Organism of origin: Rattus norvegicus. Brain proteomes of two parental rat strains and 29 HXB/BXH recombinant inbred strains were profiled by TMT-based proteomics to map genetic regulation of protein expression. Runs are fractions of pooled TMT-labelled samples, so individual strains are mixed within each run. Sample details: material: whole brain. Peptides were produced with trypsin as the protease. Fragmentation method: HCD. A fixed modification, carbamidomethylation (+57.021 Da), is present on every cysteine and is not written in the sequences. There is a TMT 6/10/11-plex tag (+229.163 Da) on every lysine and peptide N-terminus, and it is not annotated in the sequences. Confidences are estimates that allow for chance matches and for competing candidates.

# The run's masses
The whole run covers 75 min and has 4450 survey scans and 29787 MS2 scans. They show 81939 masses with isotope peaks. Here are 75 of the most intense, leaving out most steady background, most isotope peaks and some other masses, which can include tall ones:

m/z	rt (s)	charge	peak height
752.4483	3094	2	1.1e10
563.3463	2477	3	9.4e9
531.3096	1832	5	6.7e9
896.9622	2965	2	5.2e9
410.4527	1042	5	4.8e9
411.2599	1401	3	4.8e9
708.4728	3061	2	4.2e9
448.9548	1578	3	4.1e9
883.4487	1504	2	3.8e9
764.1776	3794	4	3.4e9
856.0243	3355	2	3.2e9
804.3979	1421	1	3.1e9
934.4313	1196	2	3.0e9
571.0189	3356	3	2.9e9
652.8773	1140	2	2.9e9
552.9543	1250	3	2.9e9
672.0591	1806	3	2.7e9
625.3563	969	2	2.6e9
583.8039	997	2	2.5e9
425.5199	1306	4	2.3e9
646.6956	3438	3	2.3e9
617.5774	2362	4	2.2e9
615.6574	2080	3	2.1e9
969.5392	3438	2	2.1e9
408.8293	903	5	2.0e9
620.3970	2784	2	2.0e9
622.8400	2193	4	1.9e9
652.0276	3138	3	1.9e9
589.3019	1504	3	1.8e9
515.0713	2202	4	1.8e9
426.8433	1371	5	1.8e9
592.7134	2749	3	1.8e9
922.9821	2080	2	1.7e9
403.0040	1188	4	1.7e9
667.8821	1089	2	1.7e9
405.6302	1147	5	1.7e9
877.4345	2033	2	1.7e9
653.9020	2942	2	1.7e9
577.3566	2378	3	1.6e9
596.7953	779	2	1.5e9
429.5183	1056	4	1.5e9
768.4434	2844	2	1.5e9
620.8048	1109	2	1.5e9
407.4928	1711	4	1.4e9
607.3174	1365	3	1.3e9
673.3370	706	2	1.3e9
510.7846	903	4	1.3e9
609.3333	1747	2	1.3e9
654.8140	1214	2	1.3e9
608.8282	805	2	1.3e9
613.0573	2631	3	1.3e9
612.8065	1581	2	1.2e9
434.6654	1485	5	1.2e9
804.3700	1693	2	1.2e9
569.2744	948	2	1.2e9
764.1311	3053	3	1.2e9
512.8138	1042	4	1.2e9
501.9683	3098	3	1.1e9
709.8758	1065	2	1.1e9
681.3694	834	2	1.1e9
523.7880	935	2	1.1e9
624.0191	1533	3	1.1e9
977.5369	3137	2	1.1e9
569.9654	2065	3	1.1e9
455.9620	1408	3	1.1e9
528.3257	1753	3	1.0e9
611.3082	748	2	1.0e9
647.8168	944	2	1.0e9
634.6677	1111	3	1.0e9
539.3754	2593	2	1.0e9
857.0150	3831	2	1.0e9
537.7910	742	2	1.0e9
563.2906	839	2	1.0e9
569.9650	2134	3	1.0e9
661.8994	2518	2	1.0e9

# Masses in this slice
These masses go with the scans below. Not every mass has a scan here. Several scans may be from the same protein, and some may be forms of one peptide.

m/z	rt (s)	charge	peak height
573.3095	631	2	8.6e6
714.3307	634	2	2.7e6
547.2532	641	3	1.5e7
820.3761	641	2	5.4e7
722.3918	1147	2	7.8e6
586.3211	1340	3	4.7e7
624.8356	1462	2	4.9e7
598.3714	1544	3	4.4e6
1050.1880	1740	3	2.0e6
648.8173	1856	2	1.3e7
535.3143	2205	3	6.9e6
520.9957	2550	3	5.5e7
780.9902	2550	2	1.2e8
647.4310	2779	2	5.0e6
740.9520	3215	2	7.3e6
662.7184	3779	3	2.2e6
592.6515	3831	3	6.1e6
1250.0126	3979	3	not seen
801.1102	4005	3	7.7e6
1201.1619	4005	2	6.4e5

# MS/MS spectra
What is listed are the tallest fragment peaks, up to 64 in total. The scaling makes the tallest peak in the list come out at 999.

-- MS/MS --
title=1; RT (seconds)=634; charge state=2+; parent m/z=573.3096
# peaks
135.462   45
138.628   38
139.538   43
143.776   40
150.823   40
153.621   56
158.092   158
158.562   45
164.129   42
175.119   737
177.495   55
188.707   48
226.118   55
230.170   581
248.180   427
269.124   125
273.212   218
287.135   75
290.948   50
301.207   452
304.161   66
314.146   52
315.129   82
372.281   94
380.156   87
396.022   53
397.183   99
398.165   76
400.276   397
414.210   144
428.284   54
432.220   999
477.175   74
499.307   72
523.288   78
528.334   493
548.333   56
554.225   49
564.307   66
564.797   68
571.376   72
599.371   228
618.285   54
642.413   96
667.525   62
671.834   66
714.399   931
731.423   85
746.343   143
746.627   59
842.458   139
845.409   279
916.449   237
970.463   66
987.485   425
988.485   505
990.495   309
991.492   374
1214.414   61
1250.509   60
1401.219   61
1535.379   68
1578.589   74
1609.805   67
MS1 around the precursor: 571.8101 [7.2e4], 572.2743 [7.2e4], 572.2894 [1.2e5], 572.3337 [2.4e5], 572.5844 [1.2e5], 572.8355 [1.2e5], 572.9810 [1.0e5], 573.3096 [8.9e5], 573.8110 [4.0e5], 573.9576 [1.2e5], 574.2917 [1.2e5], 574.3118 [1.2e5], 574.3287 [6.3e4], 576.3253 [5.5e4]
Peptide matches: {"AVQADQER": "99%"}
Marked peaks: y_1-17 = 158.092 | y_1 = 175.119 | intact tag = 230.170 | a_1 = 273.212 | y_2-17 = 287.135 | b_1 = 301.207 | y_2 = 304.161 | internal QAD = 315.129 | a_2 = 372.281 | b_2 = 400.276 | y_3-18 = 414.210 | y_3 = 432.220 | b_3 = 528.334 | precursor-18(2+) = 564.307 | precursor-17(2+) = 564.797 | a_4 = 571.376 | b_4 = 599.371 | y_5 = 618.285 | b_5 = 714.399 | y_6 = 746.343 | b_6 = 842.458 | y_7 = 845.409

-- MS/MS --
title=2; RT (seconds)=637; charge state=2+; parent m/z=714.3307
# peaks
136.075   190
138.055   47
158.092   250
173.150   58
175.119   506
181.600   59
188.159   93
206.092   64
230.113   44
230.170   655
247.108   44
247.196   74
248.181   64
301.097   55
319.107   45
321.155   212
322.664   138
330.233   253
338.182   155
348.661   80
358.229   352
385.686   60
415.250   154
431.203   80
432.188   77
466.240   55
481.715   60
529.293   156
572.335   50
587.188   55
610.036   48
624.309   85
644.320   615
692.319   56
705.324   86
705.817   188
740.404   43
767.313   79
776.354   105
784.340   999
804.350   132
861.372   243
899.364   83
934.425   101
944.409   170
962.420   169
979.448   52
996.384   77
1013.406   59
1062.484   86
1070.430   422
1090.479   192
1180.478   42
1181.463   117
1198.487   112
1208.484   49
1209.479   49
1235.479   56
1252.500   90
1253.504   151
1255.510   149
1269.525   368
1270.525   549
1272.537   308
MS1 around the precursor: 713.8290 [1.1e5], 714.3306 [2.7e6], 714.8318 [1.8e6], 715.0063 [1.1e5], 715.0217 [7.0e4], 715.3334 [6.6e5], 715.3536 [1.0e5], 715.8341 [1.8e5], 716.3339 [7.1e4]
Peptide matches: {"QGNDCGTQYR": "99%"}
Marked peaks: imm(Y) = 136.075 | y_1-17 = 158.092 | y_1 = 175.119 | internal TQ = 230.113 | intact tag = 230.170 | internal CGT-18 = 301.097 | internal CGT = 319.107 | y_2-17 = 321.155 | a_1 = 330.233 | y_2 = 338.182 | b_1 = 358.229 | b_2 = 415.250 | y_3 = 466.240 | b_3 = 529.293 | y_5 = 624.309 | b_4 = 644.320 | precursor-18(2+) = 705.324 | precursor-17(2+) = 705.817 | y_6-17 = 767.313 | a_5 = 776.354 | y_6 = 784.340 | b_5 = 804.350 | b_6 = 861.372 | y_7 = 899.364 | a_7 = 934.425 | b_7-18 = 944.409 | b_7 = 962.420 | y_8-17 = 996.384 | y_8 = 1013.406 | a_8 = 1062.484 | y_9 = 1070.430 | b_8 = 1090.479

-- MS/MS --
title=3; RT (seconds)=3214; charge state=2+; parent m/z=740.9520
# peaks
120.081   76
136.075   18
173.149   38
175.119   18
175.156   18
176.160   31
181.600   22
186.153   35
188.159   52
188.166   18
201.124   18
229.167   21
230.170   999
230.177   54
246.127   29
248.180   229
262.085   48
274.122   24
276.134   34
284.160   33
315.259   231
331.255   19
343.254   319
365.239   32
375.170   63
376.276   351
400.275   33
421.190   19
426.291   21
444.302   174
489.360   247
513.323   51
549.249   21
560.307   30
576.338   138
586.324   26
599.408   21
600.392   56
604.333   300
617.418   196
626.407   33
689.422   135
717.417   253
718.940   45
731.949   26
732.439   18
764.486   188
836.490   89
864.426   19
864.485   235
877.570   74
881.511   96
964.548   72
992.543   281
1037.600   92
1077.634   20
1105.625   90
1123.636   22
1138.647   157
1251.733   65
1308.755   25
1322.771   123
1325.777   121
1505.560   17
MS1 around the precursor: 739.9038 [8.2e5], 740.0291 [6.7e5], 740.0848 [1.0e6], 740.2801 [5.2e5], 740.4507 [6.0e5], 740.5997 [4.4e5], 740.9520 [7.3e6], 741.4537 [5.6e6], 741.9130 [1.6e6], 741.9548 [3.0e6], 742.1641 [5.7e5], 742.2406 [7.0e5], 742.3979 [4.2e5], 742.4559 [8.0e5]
Peptide matches: {"LTCLFQLK": "99%"}
Marked peaks: imm(F) = 120.081 | intact tag = 230.170 | internal CL-28 = 246.127 | internal TC = 262.085 | internal CL = 274.122 | internal FQ = 276.134 | a_1 = 315.259 | b_1 = 343.254 | internal TCL = 375.170 | y_1 = 376.276 | internal CLF = 421.190 | b_2-18 = 426.291 | b_2 = 444.302 | y_2 = 489.360 | internal CLFQ = 549.249 | a_3 = 576.338 | b_3-18 = 586.324 | y_3-18 = 599.408 | y_3-17 = 600.392 | b_3 = 604.333 | y_3 = 617.418 | a_4 = 689.422 | b_4 = 717.417 | precursor-18(2+) = 731.949 | precursor-17(2+) = 732.439 | y_4 = 764.486 | a_5 = 836.490 | b_5 = 864.485 | y_5 = 877.570 | a_6 = 964.548 | b_6 = 992.543 | y_6 = 1037.600 | a_7 = 1077.634 | b_7 = 1105.625 | y_7 = 1138.647

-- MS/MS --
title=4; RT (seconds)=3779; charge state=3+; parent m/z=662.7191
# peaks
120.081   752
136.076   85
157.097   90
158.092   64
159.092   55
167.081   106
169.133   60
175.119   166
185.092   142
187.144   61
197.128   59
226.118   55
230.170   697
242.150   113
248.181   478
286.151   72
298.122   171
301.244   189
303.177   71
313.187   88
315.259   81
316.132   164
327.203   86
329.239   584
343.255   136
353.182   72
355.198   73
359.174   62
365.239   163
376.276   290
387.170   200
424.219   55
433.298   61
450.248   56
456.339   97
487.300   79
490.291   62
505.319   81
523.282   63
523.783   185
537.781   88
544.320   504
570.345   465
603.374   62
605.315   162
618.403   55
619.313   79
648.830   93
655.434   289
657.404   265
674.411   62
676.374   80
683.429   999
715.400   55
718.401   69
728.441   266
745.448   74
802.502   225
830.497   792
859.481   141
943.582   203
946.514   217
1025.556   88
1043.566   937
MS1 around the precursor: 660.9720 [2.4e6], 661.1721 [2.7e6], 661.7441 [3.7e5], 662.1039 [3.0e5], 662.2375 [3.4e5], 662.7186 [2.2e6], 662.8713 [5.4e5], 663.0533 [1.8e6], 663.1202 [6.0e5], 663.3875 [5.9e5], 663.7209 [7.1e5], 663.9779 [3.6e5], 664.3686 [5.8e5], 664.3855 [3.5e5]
Peptide matches: {"VPSGLFIPSMAIGAIAGR": "99%"}
Marked peaks: imm(F) = 120.081 | internal PS-28 = 157.097 | y_1-17 = 158.092 | internal PS-18 = 167.081 | y_1 = 175.119 | internal PS = 185.092 | intact tag = 230.170 | internal AIG = 242.150 | y_3-17 = 286.151 | internal PSM-18 = 298.122 | a_1 = 301.244 | y_3 = 303.177 | internal AIGA = 313.187 | internal PSM = 316.132 | b_1 = 329.239 | internal PSGL = 355.198 | internal PSMA = 387.170 | y_5 = 487.300 | y_6 = 544.320 | b_4 = 570.345 | a_5 = 655.434 | y_7 = 657.404 | b_5 = 683.429 | y_8 = 728.441 | a_6 = 802.502 | b_6 = 830.497 | y_9 = 859.481 | b_7 = 943.582 | y_10 = 946.514 | y_11-18 = 1025.556 | y_11 = 1043.566

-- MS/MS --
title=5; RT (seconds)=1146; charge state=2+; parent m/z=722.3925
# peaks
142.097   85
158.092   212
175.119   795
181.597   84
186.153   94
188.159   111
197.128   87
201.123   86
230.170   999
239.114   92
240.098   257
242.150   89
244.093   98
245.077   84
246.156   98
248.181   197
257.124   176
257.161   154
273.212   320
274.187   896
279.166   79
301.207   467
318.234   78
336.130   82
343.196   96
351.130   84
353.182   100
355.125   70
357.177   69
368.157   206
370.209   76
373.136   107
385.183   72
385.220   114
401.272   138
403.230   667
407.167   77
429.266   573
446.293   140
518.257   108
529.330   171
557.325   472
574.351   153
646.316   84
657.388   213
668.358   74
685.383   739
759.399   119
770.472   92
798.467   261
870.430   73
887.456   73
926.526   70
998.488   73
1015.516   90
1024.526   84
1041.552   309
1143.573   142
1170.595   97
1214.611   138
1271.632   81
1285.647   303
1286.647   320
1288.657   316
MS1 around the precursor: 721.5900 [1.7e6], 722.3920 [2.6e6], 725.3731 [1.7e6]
Peptide matches: {"AQQQLQDEVR": "99%"}
Marked peaks: y_1-17 = 158.092 | y_1 = 175.119 | intact tag = 230.170 | internal QL = 242.150 | internal QD = 244.093 | internal DE = 245.077 | internal QQ = 257.124 | y_2-17 = 257.161 | a_1 = 273.212 | y_2 = 274.187 | b_1 = 301.207 | internal QDE-18 = 355.125 | internal LQD = 357.177 | internal QQL = 370.209 | internal QDE = 373.136 | internal QQQ = 385.183 | y_3-18 = 385.220 | a_2 = 401.272 | y_3 = 403.230 | b_2 = 429.266 | y_4 = 518.257 | a_3 = 529.330 | b_3 = 557.325 | y_5 = 646.316 | a_4 = 657.388 | b_4-17 = 668.358 | b_4 = 685.383 | y_6 = 759.399 | a_5 = 770.472 | b_5 = 798.467 | y_7-17 = 870.430 | y_7 = 887.456 | b_6 = 926.526 | y_8-17 = 998.488 | y_8 = 1015.516 | b_7-17 = 1024.526 | b_7 = 1041.552 | y_9 = 1143.573 | b_8 = 1170.595

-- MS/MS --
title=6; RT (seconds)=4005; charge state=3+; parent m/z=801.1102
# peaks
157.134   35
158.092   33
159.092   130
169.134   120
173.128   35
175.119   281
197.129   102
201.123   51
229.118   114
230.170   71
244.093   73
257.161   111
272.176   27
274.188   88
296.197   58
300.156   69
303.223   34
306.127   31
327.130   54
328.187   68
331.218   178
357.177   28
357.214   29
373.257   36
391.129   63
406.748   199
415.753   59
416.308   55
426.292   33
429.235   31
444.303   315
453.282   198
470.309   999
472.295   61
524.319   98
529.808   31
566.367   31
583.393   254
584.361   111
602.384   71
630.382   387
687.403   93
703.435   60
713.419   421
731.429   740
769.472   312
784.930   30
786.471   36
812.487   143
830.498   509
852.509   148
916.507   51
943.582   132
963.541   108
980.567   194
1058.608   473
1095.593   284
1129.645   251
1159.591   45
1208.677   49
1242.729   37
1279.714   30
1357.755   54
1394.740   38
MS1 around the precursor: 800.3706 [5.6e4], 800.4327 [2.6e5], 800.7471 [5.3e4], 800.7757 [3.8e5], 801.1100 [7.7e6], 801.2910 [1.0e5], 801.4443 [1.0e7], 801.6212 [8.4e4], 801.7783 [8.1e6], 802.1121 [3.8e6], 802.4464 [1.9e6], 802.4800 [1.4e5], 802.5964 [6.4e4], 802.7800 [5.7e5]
Peptide matches: {"TLWTVLDAIDQM[+15.9949]WLPVVR": "99%"}
Marked peaks: y_1-17 = 158.092 | imm(W) = 159.092 | internal PV-28 = 169.134 | internal TV-28 = 173.128 | y_1 = 175.119 | internal PV = 197.129 | internal TV = 201.123 | internal LD = 229.118 | intact tag = 230.170 | internal DQ = 244.093 | y_2-17 = 257.161 | y_2 = 274.188 | internal PVV = 296.197 | internal LDA = 300.156 | a_1 = 303.223 | internal VLD = 328.187 | b_1 = 331.218 | internal IDQ = 357.177 | y_3 = 373.257 | internal DQM[+15.9949] = 391.129 | a_2 = 416.308 | b_2-18 = 426.292 | internal TVLD = 429.235 | b_2 = 444.303 | y_4-17 = 453.282 | y_4 = 470.309 | y_5-17 = 566.367 | y_5 = 583.393 | a_3 = 602.384 | b_3 = 630.382 | a_4 = 703.435 | b_4-18 = 713.419 | b_4 = 731.429 | y_6 = 769.472 | b_5-18 = 812.487 | b_5 = 830.498 | y_7-64 = 852.509 | y_7 = 916.507 | b_6 = 943.582 | y_8-64 = 980.567 | b_7 = 1058.608 | y_9-64 = 1095.593 | b_8 = 1129.645 | y_9 = 1159.591 | y_10-64 = 1208.677 | b_9 = 1242.729 | y_11-64 = 1279.714 | b_10 = 1357.755 | y_12-64 = 1394.740

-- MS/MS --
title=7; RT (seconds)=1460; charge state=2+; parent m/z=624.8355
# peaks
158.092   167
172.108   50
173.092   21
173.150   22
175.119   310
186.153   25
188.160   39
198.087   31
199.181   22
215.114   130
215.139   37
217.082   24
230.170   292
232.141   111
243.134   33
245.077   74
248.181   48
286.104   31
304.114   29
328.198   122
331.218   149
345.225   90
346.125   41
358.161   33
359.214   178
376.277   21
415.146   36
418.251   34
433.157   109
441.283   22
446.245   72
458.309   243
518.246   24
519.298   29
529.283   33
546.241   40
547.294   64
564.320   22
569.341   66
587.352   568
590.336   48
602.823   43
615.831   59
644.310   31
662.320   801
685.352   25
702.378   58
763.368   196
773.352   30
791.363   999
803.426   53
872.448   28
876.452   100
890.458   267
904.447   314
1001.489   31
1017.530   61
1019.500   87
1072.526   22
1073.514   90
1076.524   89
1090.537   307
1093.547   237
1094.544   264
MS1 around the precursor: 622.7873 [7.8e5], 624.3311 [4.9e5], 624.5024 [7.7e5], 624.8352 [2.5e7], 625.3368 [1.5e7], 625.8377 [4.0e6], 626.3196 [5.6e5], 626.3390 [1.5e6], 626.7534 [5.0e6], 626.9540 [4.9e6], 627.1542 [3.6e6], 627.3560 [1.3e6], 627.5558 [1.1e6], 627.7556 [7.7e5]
Peptide matches: {"ESTDEILGR": "99%"}
Marked peaks: y_1-17 = 158.092 | y_1 = 175.119 | y_2-17 = 215.114 | internal EI-28 = 215.139 | internal TD = 217.082 | intact tag = 230.170 | y_2 = 232.141 | internal EI = 243.134 | internal DE = 245.077 | internal STD-18 = 286.104 | internal STD = 304.114 | y_3-17 = 328.198 | a_1 = 331.218 | y_3 = 345.225 | internal TDE = 346.125 | internal DEI = 358.161 | b_1 = 359.214 | a_2 = 418.251 | internal STDE = 433.157 | y_4-17 = 441.283 | b_2 = 446.245 | y_4 = 458.309 | a_3 = 519.298 | b_3-18 = 529.283 | b_3 = 547.294 | y_5-18 = 569.341 | y_5 = 587.352 | precursor-18(2+) = 615.831 | b_4-18 = 644.310 | b_4 = 662.320 | y_6-17 = 685.352 | y_6 = 702.378 | a_5 = 763.368 | b_5-18 = 773.352 | b_5 = 791.363 | y_7 = 803.426 | y_8-18 = 872.448 | a_6 = 876.452 | y_8 = 890.458 | b_6 = 904.447 | b_7 = 1017.530

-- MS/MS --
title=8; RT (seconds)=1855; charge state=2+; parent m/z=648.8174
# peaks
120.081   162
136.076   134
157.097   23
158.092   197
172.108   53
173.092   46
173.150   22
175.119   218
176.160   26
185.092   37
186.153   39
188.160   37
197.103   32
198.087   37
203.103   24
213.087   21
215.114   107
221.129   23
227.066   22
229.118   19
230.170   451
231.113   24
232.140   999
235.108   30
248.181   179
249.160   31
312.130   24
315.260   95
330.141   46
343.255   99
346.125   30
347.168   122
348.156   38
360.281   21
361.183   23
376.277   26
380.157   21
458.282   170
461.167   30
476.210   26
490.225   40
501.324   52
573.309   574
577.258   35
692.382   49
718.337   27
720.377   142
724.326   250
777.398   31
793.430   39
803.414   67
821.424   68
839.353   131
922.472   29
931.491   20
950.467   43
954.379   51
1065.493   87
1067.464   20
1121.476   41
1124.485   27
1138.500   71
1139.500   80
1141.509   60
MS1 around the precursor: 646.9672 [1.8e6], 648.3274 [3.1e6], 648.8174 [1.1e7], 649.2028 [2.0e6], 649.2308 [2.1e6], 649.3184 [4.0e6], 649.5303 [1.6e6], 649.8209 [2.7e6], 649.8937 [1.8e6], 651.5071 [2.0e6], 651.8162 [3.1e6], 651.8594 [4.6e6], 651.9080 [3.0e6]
Peptide matches: {"LDDFTEDGR": "99%"}
Marked peaks: imm(F) = 120.081 | y_1-17 = 158.092 | y_1 = 175.119 | y_2-17 = 215.114 | intact tag = 230.170 | y_2 = 232.140 | a_1 = 315.260 | y_3-17 = 330.141 | b_1 = 343.255 | internal TED = 346.125 | y_3 = 347.168 | b_2 = 458.282 | y_4 = 476.210 | b_3 = 573.309 | y_5 = 577.258 | a_4 = 692.382 | b_4 = 720.377 | y_6 = 724.326 | a_5 = 793.430 | b_5-18 = 803.414 | b_5 = 821.424 | y_7 = 839.353 | a_6 = 922.472 | b_6 = 950.467 | y_8 = 954.379 | b_7 = 1065.493

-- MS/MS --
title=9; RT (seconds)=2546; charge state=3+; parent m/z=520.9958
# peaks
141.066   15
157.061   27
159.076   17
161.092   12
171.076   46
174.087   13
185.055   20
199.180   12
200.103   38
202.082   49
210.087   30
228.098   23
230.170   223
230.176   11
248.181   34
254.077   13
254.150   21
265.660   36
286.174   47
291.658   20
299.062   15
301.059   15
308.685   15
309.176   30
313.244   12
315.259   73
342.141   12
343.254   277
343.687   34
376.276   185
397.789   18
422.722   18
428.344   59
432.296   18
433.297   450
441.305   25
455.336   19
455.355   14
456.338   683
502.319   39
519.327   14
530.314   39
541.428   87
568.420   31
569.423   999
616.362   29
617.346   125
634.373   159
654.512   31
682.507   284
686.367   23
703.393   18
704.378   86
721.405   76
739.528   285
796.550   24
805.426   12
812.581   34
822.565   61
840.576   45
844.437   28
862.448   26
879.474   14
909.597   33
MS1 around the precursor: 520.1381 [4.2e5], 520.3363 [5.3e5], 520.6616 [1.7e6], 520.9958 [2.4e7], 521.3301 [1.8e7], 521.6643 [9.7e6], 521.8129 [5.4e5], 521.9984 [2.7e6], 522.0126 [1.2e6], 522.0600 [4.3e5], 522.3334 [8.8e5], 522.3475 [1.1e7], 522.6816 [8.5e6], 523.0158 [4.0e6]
Peptide matches: {"LLLLGTSNSGK": "99%"}
Marked peaks: internal GT-18 = 141.066 | internal GT = 159.076 | internal SN-28 = 174.087 | internal SN = 202.082 | intact tag = 230.170 | y_4-18(2+) = 308.685 | y_4-17(2+) = 309.176 | a_1 = 315.259 | b_1 = 343.254 | y_1 = 376.276 | a_2 = 428.344 | y_2 = 433.297 | b_2 = 456.338 | y_3-18 = 502.319 | a_3 = 541.428 | b_3 = 569.423 | y_4-18 = 616.362 | y_4-17 = 617.346 | y_4 = 634.373 | a_4 = 654.512 | b_4 = 682.507 | y_5-18 = 703.393 | y_5-17 = 704.378 | y_5 = 721.405 | b_5 = 739.528 | y_6-17 = 805.426 | a_6 = 812.581 | b_6-18 = 822.565 | b_6 = 840.576 | y_7-17 = 862.448 | y_7 = 879.474 | b_7-18 = 909.597

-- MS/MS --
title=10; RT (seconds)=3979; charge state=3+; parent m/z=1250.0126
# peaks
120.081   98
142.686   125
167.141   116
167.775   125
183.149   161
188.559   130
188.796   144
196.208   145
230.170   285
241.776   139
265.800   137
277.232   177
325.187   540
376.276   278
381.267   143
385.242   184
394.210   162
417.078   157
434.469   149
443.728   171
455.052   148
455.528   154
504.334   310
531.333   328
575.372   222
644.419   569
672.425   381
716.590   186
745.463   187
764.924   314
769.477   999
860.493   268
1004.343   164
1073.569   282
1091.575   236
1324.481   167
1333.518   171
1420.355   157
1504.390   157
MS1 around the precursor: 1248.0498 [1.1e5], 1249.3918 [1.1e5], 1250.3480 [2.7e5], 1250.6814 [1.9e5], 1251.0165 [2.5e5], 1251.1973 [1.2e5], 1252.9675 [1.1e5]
Peptide matches: {"STLITDGSSPINLFSTAFGLLGLGSDGQPPAQK": "90%"}
Marked peaks: imm(F) = 120.081 | intact tag = 230.170 | internal PIN = 325.187 | y_1 = 376.276 | y_5(2+) = 385.242 | internal QPPA = 394.210 | y_2 = 504.334 | b_3 = 531.333 | y_3 = 575.372 | b_4 = 644.419 | y_4 = 672.425 | b_5 = 745.463 | y_5 = 769.477 | b_6 = 860.493 | b_9-18 = 1073.569 | b_9 = 1091.575

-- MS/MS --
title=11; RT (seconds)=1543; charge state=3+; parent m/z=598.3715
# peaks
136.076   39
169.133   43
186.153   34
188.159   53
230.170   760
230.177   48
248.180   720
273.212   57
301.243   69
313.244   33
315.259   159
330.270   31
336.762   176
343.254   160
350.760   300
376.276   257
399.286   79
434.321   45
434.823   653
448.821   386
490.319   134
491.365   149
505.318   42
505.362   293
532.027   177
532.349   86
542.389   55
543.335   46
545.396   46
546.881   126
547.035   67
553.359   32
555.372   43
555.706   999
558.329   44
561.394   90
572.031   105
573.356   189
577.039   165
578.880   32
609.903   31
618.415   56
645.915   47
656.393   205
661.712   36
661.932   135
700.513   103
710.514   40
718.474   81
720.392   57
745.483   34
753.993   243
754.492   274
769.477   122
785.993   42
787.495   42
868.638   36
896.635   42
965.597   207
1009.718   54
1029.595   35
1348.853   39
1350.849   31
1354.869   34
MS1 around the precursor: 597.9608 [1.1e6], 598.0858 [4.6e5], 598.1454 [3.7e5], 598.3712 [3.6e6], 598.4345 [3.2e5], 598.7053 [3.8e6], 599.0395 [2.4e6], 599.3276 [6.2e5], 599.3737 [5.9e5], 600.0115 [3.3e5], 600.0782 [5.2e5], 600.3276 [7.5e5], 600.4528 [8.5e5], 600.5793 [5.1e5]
Peptide matches: {"IKPVLM[+15.9949]M[+15.9949]NK": "99%"}
Marked peaks: intact tag = 230.170 | a_1 = 315.259 | b_1 = 343.254 | b_2(2+) = 350.760 | y_1 = 376.276 | b_3(2+) = 399.286 | b_4(2+) = 448.821 | y_2 = 490.319 | b_5(2+) = 505.362 | y_3-64 = 573.356 | precursor-64(3+) = 577.039 | b_6(2+) = 578.880 | b_2 = 700.513 | y_4-64 = 720.392 | a_4 = 868.638 | b_4 = 896.635 | b_5 = 1009.718 | y_7-64 = 1029.595

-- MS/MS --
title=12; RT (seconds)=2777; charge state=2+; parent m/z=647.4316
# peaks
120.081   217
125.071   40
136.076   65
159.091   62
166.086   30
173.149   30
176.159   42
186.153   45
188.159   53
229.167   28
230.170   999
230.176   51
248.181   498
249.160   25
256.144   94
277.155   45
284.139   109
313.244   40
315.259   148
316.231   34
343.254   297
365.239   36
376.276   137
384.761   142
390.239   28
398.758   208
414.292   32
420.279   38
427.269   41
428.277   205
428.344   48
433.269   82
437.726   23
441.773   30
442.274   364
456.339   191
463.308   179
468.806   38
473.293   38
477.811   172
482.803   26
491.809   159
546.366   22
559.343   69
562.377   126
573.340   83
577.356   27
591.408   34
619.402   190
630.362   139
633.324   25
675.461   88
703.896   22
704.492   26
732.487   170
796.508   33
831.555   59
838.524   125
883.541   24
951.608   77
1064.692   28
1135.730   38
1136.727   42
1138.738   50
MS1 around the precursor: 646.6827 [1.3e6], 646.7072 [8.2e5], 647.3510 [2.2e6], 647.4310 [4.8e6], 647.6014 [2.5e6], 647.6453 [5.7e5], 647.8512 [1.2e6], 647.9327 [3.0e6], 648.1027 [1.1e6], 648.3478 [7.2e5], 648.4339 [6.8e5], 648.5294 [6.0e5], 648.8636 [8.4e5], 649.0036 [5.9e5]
Peptide matches: {"LIYLVSK": "99%"}
Marked peaks: imm(Y) = 136.076 | intact tag = 230.170 | a_1 = 315.259 | b_1 = 343.254 | y_1 = 376.276 | internal IYL = 390.239 | a_2 = 428.344 | b_2 = 456.339 | y_2 = 463.308 | y_3 = 562.377 | a_3 = 591.408 | b_3 = 619.402 | y_4 = 675.461 | a_4 = 704.492 | b_4 = 732.487 | b_5 = 831.555 | y_5 = 838.524 | y_6 = 951.608

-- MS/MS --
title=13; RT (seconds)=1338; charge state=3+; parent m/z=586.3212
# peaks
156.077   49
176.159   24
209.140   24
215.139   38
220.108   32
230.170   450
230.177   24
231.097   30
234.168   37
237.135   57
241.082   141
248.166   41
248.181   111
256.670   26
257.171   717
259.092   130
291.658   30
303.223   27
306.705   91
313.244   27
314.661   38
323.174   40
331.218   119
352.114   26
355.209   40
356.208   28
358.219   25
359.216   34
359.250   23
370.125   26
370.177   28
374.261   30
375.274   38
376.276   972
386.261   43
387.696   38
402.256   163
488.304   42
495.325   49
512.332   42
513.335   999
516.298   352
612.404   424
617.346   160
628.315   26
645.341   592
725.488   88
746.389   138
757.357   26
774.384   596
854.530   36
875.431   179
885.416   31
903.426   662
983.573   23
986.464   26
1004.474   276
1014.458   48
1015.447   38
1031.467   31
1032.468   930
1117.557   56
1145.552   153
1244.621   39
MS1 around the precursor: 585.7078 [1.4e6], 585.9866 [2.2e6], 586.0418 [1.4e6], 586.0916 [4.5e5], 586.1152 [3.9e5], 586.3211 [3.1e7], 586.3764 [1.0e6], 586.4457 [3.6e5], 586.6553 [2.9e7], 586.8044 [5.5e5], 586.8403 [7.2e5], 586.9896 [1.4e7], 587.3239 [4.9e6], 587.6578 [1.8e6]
Peptide matches: {"TANEEEEIVHK": "99%"}
Marked peaks: internal VH-28 = 209.140 | intact tag = 230.170 | internal EE-28 = 231.097 | internal VH = 237.135 | internal EE-18 = 241.082 | y_2(2+) = 257.171 | internal EE = 259.092 | a_1 = 303.223 | y_3(2+) = 306.705 | b_1 = 331.218 | y_1-17 = 359.250 | a_2 = 374.261 | y_1 = 376.276 | b_2 = 402.256 | a_3 = 488.304 | y_2-18 = 495.325 | y_2 = 513.335 | b_3 = 516.298 | y_3 = 612.404 | a_4 = 617.346 | b_4-17 = 628.315 | b_4 = 645.341 | y_4 = 725.488 | a_5 = 746.389 | b_5-17 = 757.357 | b_5 = 774.384 | y_5 = 854.530 | a_6 = 875.431 | b_6-18 = 885.416 | b_6 = 903.426 | y_6 = 983.573 | a_7 = 1004.474 | b_7-18 = 1014.458 | b_7-17 = 1015.447 | b_7 = 1032.468 | a_8 = 1117.557 | b_8 = 1145.552 | b_9 = 1244.621

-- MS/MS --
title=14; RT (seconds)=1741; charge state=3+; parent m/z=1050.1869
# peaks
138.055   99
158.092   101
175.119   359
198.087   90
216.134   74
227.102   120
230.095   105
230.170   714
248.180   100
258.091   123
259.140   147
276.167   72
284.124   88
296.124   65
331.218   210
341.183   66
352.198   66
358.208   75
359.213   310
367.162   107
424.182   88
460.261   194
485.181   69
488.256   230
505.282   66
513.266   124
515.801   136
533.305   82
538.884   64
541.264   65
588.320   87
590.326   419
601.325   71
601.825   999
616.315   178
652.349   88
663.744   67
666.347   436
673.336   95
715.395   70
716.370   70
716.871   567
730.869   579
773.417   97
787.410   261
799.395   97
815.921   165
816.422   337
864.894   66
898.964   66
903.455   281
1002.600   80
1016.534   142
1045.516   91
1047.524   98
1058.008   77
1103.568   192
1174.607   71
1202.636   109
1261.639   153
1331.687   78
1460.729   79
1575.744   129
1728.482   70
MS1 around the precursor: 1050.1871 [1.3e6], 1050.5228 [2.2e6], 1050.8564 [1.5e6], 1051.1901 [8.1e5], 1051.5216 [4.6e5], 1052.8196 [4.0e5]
Peptide matches: {"EEQGKGDEEIGPCSASLSPEGTGVTR": "99%"}
Marked peaks: y_1-17 = 158.092 | y_1 = 175.119 | internal PE = 227.102 | internal PC-28 = 230.095 | intact tag = 230.170 | internal PC = 258.091 | y_2-17 = 259.140 | y_2 = 276.167 | internal PEG = 284.124 | a_1 = 331.218 | y_3-17 = 358.208 | b_1 = 359.213 | a_2 = 460.261 | b_2 = 488.256 | b_5(2+) = 515.801 | y_5 = 533.305 | internal PEGTGV = 541.264 | a_3 = 588.320 | y_6 = 590.326 | b_7(2+) = 601.825 | b_3 = 616.315 | b_8(2+) = 666.347 | b_4 = 673.336 | b_9(2+) = 730.869 | b_10(2+) = 787.410 | y_8-17 = 799.395 | b_11(2+) = 815.921 | y_8 = 816.422 | y_9 = 903.455 | y_10 = 1016.534 | b_16-18(2+) = 1058.008 | y_11 = 1103.568 | y_12 = 1174.607 | b_7 = 1202.636 | y_13 = 1261.639 | b_8 = 1331.687 | b_9 = 1460.729 | y_16 = 1575.744

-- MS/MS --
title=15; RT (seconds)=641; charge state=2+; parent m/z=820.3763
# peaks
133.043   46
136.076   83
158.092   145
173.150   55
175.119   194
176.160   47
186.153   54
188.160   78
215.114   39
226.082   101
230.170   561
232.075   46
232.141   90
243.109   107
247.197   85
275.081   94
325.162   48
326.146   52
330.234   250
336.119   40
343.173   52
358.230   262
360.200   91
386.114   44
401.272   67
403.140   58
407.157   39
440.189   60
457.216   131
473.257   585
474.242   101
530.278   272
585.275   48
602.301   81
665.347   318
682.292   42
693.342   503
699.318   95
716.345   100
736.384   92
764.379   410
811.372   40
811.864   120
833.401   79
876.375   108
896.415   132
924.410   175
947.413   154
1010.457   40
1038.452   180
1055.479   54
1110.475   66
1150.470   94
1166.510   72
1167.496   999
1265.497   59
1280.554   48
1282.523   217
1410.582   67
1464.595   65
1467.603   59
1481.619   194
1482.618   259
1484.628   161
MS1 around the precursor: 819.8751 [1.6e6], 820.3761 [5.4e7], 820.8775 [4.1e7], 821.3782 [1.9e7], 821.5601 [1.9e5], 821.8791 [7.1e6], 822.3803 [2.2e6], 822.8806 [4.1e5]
Peptide matches: {"QDGYACNQNQGR": "99%"}
Marked peaks: imm(C(cam)) = 133.043 | imm(Y) = 136.076 | y_1-17 = 158.092 | y_1 = 175.119 | y_2-17 = 215.114 | intact tag = 230.170 | internal AC = 232.075 | y_2 = 232.141 | internal NQ = 243.109 | internal CN = 275.081 | a_1 = 330.234 | internal DGY = 336.119 | y_3-17 = 343.173 | b_1 = 358.230 | y_3 = 360.200 | internal CNQ = 403.140 | internal DGYA = 407.157 | y_4-17 = 457.216 | b_2 = 473.257 | y_4 = 474.242 | b_3 = 530.278 | y_5-17 = 585.275 | y_5 = 602.301 | a_4 = 665.347 | b_4 = 693.342 | y_6-17 = 699.318 | y_6 = 716.345 | a_5 = 736.384 | b_5 = 764.379 | precursor-18(2+) = 811.372 | precursor-17(2+) = 811.864 | y_7 = 876.375 | a_6 = 896.415 | b_6 = 924.410 | y_8 = 947.413 | a_7 = 1010.457 | b_7 = 1038.452 | y_9 = 1110.475 | y_10-17 = 1150.470 | b_8 = 1166.510 | y_10 = 1167.496 | y_11-17 = 1265.497 | b_9 = 1280.554 | y_11 = 1282.523

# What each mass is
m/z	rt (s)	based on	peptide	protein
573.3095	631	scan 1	AVQADQER	Lrrc59
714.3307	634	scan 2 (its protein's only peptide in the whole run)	QGNDCGTQYR	Msra (rests on one peptide)
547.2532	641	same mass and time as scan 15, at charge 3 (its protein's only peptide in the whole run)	QDGYACNQNQGR	Adam23 (rests on one peptide)
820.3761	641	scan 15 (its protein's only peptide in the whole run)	QDGYACNQNQGR	Adam23 (rests on one peptide)
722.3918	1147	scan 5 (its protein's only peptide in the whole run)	AQQQLQDEVR	Mad1l1 (rests on one peptide)
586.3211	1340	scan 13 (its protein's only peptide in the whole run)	TANEEEEIVHK	Smyd5 (rests on one peptide)
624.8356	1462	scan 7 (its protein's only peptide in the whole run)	ESTDEILGR	Rab3 GTPase-activating protein catalytic subunit (A6IBW4) (rests on one peptide)
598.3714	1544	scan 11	IKPVLM[+15.9949]M[+15.9949]NK	Eef2
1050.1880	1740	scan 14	EEQGKGDEEIGPCSASLSPEGTGVTR	Lrba
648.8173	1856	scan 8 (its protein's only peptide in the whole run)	LDDFTEDGR	Tacc1 (rests on one peptide)
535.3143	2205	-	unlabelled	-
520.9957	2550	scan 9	LLLLGTSNSGK	Gnaz
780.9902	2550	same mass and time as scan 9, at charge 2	LLLLGTSNSGK	Gnaz
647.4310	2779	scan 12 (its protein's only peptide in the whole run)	LIYLVSK	Ig-like domain-containing protein (A0A8I5ZY02) (rests on one peptide)
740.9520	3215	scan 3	LTCLFQLK	Ube3c
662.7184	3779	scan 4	VPSGLFIPSMAIGAIAGR	Clcn3
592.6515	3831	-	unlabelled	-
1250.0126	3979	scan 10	STLITDGSSPINLFSTAFGLLGLGSDGQPPAQK	Mvp
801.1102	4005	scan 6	TLWTVLDAIDQM[+15.9949]WLPVVR	Pgam1
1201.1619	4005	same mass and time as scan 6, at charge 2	TLWTVLDAIDQM[+15.9949]WLPVVR	Pgam1